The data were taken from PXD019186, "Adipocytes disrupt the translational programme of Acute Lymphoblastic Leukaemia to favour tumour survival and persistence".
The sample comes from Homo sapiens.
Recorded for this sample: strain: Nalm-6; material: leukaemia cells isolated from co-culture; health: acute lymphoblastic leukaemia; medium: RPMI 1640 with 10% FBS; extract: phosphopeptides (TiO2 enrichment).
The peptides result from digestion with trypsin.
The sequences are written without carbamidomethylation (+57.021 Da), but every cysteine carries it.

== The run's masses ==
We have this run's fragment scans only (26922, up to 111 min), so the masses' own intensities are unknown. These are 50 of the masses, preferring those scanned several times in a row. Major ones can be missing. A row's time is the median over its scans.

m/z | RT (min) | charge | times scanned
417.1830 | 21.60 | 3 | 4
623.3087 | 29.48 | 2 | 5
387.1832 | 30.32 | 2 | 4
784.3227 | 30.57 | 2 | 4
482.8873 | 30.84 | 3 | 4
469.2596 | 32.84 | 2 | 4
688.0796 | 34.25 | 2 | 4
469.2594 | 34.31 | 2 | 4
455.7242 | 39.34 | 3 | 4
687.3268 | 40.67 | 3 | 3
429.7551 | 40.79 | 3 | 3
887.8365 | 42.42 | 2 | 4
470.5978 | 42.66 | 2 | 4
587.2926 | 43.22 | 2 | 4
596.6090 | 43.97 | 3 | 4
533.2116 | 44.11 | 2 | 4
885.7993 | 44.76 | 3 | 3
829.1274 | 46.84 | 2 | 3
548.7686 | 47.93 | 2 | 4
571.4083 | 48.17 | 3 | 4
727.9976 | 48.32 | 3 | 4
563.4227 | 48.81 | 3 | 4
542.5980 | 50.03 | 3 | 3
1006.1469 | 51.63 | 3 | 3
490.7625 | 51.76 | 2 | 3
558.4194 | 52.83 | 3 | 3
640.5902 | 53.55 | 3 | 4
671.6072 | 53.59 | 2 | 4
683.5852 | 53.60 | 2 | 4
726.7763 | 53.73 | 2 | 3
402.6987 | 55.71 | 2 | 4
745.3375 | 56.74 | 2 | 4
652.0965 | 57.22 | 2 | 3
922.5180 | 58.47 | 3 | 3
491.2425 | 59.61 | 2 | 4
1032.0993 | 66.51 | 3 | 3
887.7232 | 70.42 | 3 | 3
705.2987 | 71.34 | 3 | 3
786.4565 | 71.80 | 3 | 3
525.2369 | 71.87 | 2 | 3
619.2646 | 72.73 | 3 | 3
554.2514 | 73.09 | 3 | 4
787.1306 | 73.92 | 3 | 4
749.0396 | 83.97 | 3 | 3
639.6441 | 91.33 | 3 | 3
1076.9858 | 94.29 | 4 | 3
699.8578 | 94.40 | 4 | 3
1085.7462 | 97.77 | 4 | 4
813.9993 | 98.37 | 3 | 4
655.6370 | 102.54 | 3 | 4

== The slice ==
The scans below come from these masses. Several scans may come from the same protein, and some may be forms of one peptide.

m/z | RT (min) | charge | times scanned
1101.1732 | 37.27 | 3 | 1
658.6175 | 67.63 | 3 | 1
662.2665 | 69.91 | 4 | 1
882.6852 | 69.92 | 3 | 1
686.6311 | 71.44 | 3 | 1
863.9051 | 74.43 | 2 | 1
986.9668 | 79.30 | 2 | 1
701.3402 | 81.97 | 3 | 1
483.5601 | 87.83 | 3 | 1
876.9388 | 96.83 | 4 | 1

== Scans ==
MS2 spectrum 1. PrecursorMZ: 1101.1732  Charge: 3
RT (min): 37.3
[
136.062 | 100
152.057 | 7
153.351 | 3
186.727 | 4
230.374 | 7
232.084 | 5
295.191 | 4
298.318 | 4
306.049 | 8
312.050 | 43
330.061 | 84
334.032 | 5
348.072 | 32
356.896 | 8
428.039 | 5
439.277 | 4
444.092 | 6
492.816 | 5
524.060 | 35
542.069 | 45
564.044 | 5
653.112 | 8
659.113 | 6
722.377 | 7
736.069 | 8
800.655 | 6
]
Sequences that fit: no peptide assigned

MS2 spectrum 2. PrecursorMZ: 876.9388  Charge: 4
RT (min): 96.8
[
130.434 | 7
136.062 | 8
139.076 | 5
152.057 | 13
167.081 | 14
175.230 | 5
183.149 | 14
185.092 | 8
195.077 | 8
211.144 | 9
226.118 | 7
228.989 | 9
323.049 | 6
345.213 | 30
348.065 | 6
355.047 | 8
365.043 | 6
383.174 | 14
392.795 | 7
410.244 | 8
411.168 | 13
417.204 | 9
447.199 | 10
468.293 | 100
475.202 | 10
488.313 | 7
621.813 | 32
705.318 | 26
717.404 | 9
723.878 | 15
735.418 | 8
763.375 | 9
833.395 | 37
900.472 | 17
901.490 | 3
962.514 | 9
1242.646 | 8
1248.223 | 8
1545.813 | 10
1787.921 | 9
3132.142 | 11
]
Sequences that fit:
1) GSVPSPSPRPQALDATQVPS[+79.9663]PLPLAQPST[+79.9663]PPVR (0.20)
2) GSVPS[+79.9663]PSPRPQALDATQVPSPLPLAQPST[+79.9663]PPVR (0.10)
3) GSVPSPSPRPQALDATQVPS[+79.9663]PLPLAQPS[+79.9663]TPPVR (0.10)
4) GSVPSPS[+79.9663]PRPQALDATQVPSPLPLAQPST[+79.9663]PPVR (0.05)
The fragments leave the site open.
Protein: Mediator of RNA polymerase II transcription subunit 26 (MED26, O95402), if the peptide is right
Fragment assignments, taking the likeliest candidate:
mz,ion
468.293,y4
833.395,y7
621.813,y11^2
417.204,y7^2
962.514,b10
735.418,y7-H3PO4
1242.646,y11
410.244,PQAL internal
226.118,b3-H2O

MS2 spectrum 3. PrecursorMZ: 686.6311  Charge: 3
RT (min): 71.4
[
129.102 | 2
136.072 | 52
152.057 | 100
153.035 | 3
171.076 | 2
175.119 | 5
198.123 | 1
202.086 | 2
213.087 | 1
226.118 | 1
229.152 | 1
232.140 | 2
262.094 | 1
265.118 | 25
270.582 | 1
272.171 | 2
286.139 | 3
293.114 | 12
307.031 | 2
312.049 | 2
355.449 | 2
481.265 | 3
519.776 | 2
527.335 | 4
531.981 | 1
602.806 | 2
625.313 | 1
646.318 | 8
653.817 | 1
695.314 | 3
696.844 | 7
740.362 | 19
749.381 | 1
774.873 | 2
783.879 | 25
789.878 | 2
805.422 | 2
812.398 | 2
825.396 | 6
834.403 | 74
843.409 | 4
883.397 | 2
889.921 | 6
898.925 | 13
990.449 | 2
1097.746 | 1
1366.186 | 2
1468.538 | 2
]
Sequences that fit:
1) YETSSTSAGDRYDS[+79.9663]LLGR (0.99)
Protein: Protein phosphatase 1 regulatory subunit 12A (PPP1R12A, O14974)
Fragment assignments:
mz,ion
834.403,y16-H3PO4^2
783.879,y15-H3PO4^2
265.118,a2
740.362,y14-H3PO4^2
898.925,y17-H3PO4^2
293.114,b2
646.318,y12-H3PO4^2
696.844,y13-H3PO4^2
175.119,y1
527.335,y5-H3PO4
481.265,y8-H3PO4^2
695.314,y12^2
805.422,y7-H3PO4
602.806,y11-H3PO4^2
232.140,y2
883.397,y16^2
625.313,y5

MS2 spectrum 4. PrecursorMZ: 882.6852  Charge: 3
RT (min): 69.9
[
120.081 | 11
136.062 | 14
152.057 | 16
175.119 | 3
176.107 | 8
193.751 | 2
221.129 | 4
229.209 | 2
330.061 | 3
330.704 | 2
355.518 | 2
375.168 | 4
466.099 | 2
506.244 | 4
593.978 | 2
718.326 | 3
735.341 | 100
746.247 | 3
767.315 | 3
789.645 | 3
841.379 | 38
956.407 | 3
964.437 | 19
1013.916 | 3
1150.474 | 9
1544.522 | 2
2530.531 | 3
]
Sequences that fit:
1) FTGS[+79.9663]FDDDPDPHRDPYGEEVDR (0.90)
Protein: Protein transport protein Sec16A (SEC16A, O15027)
Fragment assignments:
mz,ion
735.341,y12^2
841.379,y14^2
964.437,y8
120.081,Imm-F
1150.474,y20-H3PO4^2
375.168,b4-H3PO4
221.129,a2
506.244,DPHR internal
956.407,y16^2
175.119,y1
1013.916,y17^2
718.326,PDPHRD internal

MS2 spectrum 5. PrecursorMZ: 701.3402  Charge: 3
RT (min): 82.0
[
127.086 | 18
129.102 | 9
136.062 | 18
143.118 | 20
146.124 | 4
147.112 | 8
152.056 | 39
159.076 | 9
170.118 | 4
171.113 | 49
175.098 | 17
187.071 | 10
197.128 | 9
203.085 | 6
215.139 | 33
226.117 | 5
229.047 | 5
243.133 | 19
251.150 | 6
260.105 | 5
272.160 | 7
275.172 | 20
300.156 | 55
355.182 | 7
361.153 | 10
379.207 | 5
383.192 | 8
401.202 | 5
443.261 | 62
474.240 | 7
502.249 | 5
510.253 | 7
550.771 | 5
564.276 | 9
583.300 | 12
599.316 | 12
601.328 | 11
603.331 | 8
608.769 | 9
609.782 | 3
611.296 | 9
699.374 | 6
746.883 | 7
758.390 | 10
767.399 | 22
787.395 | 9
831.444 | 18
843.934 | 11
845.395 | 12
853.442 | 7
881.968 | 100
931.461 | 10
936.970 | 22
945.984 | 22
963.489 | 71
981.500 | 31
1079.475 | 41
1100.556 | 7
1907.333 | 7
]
Sequences that fit:
1) LGELTMQLHPVADSS[+79.9663]PAGAK (0.70)
2) LGELTMQLHPVADS[+79.9663]SPAGAK (0.25)
The fragments leave the site open.
Protein: BPTF-associated chromatin complex component 1 (BACC1, Q8IXM2)
Fragment assignments, taking the likeliest candidate:
mz,ion
443.261,y5
300.156,b3
171.113,b2
1079.475,y11
981.500,y11-H3PO4
143.118,a2
275.172,y3
599.316,y7-H3PO4
845.395,y16^2
601.328,b11-H2O^2
361.153,TMQ internal
129.102,y1-H2O
608.769,y12^2
383.192,PVAD internal
147.112,y1
746.883,b14^2
272.160,a3
510.253,MQLH internal
474.240,LTMQ internal
401.202,GELT internal
226.117,PAG internal
379.207,QLH internal

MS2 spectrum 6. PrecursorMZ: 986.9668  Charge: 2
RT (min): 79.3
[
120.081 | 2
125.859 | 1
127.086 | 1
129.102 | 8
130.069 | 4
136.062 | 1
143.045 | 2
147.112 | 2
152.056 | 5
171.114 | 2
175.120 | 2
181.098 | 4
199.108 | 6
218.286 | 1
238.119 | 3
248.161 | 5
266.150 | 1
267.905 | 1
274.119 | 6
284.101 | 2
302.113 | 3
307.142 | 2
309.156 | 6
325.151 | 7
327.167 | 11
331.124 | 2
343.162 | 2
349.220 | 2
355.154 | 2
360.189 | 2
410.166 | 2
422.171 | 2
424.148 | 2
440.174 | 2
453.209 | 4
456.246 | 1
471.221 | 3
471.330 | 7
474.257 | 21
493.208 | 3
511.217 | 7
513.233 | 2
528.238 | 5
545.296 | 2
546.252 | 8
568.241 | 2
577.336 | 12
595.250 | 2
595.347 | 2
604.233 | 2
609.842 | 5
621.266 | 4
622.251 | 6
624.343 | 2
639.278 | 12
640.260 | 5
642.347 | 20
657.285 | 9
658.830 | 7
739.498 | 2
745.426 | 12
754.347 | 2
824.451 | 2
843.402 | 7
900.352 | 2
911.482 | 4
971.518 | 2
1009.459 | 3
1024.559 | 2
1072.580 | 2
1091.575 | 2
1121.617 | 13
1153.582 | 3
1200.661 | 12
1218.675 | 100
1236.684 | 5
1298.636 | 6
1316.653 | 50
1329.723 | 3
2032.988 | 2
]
Sequences that fit:
1) ADSGPTQPPLSLS[+79.9663]PAPETK (0.90)
2) ADSGPTQPPLS[+79.9663]LSPAPETK (0.05)
The fragments leave the site open.
Protein: Protein transport protein Sec16A (SEC16A, O15027)
Fragment assignments, taking the likeliest candidate:
mz,ion
1218.675,y12-H3PO4
1316.653,y12
474.257,y4
642.347,y6
1121.617,y11-H3PO4
639.278,b7-H2O
327.167,PTQ internal
657.285,b7
129.102,y1-H2O
511.217,b6-H2O
658.830,y12^2
199.108,PT internal
309.156,PTQ-H2O internal
1298.636,y12-H2O
248.161,y2
640.260,b7-NH3
609.842,y12-H3PO4^2
181.098,PT-H2O internal
911.482,y9-H3PO4
1009.459,y9
545.296,y5
624.343,y6-H2O
410.166,b5-H2O
171.114,PT-CO internal
147.112,y1
824.451,y8-H3PO4
331.124,b4
343.162,SGPT internal
456.246,y4-H2O
266.150,PAP internal

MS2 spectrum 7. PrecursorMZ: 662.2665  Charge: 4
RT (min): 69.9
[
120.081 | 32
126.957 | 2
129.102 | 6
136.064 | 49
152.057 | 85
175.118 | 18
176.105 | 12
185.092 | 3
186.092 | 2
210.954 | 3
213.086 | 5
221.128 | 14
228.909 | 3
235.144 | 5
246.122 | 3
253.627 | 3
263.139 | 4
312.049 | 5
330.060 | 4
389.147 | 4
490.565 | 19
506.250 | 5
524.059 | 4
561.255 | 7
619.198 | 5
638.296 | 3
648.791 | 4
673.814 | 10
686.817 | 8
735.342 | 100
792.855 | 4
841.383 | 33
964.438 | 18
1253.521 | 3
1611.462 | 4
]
Sequences that fit:
1) FTGS[+79.9663]FDDDPDPHRDPYGEEVDR (0.45)
2) FT[+79.9663]GSFDDDPDPHRDPYGEEVDR (0.45)
The fragments leave the site open.
Protein: Protein transport protein Sec16A (SEC16A, O15027)
Fragment assignments, taking the likeliest candidate:
mz,ion
735.342,y12^2
841.383,y14^2
120.081,Imm-F
490.565,y12^3
964.438,y8
175.118,y1
221.128,a2
686.817,y11^2
561.255,y14^3
506.250,DPHR internal
213.086,DP internal
792.855,y13^2
185.092,DP-CO internal

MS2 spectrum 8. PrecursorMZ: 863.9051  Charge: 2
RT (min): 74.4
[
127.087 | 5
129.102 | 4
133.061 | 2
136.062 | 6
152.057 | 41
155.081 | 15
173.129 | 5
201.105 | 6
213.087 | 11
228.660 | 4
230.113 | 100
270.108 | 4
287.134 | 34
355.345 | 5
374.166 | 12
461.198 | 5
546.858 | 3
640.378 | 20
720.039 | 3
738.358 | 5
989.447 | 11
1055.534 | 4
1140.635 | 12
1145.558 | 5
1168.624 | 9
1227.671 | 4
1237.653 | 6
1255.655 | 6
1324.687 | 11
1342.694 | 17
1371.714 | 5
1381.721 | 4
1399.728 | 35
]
Sequences that fit:
1) S[+79.9663]ISLTRPGSSSLSSGPN (0.55)
2) SIS[+79.9663]LTRPGSSSLSSGPN (0.35)
3) SISLT[+79.9663]RPGSSSLSSGPN (0.05)
The fragments leave the site open.
Protein: Pleckstrin homology domain-containing family A member 2 (PLEKHA2, Q9HB19)
Fragment assignments, taking the likeliest candidate:
mz,ion
230.113,y2
1399.728,b15-H3PO4
287.134,y3
640.378,b6-H3PO4
1342.694,b14-H3PO4
155.081,PG internal
374.166,y4
213.087,y2-NH3
989.447,y11
1168.624,b12-H3PO4
1255.655,b13-H3PO4
738.358,b6
461.198,y5
1145.558,y12
127.087,PG-CO internal
1055.534,b11-H3PO4
270.108,y3-NH3
133.061,y1

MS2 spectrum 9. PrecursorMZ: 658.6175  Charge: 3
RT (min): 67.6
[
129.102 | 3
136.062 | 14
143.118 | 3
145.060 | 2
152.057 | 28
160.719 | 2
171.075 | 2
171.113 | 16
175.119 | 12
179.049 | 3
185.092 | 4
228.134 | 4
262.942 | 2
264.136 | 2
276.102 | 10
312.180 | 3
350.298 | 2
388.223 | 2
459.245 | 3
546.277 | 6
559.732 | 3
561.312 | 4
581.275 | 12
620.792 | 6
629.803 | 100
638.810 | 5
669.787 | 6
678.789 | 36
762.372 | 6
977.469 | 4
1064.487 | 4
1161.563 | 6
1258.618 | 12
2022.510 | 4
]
Sequences that fit:
1) LGGSTSDPPSSQS[+79.9663]FSFHR (0.80)
2) LGGSTSDPPSS[+79.9663]QSFSFHR (0.10)
3) LGGSTSDPPS[+79.9663]SQSFSFHR (0.05)
The fragments leave the site open.
Protein: Beta-1-syntrophin (SNTB1, Q13884)
Fragment assignments, taking the likeliest candidate:
mz,ion
629.803,y11-H3PO4^2
678.789,y11^2
171.113,b2
581.275,y10-H3PO4^2
175.119,y1
669.787,y11-H2O^2
762.372,y6-H3PO4
546.277,y4
185.092,PS internal
228.134,b3
1064.487,y9-H3PO4
312.180,y2
143.118,a2
459.245,y3
145.060,GS internal

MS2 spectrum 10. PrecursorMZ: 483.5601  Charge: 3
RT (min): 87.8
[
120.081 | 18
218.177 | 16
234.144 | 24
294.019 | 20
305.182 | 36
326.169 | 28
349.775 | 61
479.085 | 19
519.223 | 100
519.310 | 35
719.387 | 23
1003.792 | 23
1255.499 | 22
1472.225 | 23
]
Sequences that fit:
1) TGS[+79.9663]YGALAEITASK (0.50)
2) T[+79.9663]GSYGALAEITASK (0.40)
The fragments leave the site open.
Protein: Protein phosphatase 1 regulatory subunit 12A (PPP1R12A, O14974)
Fragment assignments, taking the likeliest candidate:
mz,ion
519.223,b6-H3PO4
305.182,y3
519.310,y5
234.144,y2
719.387,y7

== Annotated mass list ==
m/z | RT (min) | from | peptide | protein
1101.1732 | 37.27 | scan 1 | unknown | -
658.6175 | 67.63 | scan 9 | LGGSTSDPPSSQS[+79.9663]FSFHR (site uncertain) | SNTB1
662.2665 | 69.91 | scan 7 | FTGS[+79.9663]FDDDPDPHRDPYGEEVDR (site uncertain) | SEC16A
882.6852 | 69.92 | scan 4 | FTGS[+79.9663]FDDDPDPHRDPYGEEVDR | SEC16A
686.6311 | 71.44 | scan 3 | YETSSTSAGDRYDS[+79.9663]LLGR | PPP1R12A
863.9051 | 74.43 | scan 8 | S[+79.9663]ISLTRPGSSSLSSGPN (site uncertain) | PLEKHA2
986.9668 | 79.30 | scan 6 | ADSGPTQPPLSLS[+79.9663]PAPETK (site uncertain) | SEC16A
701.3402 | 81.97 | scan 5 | LGELTMQLHPVADSS[+79.9663]PAGAK (site uncertain) | BACC1
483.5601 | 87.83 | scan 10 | TGS[+79.9663]YGALAEITASK (site uncertain) | PPP1R12A
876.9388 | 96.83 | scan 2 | GSVPSPSPRPQALDATQVPS[+79.9663]PLPLAQPST[+79.9663]PPVR (only a guess) | MED26, if the peptide is right

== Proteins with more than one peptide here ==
- Scans 3 and 10: 2 peptides of Protein phosphatase 1 regulatory subunit 12A (PPP1R12A, O14974). These scans cover residues 443-456 and 890-907 of its 1030 residues.
- Scans 4, 6 and 7: 2 peptides of Protein transport protein Sec16A (SEC16A, O15027). These scans cover residues 1324-1345 and 2071-2089 of its 2357 residues.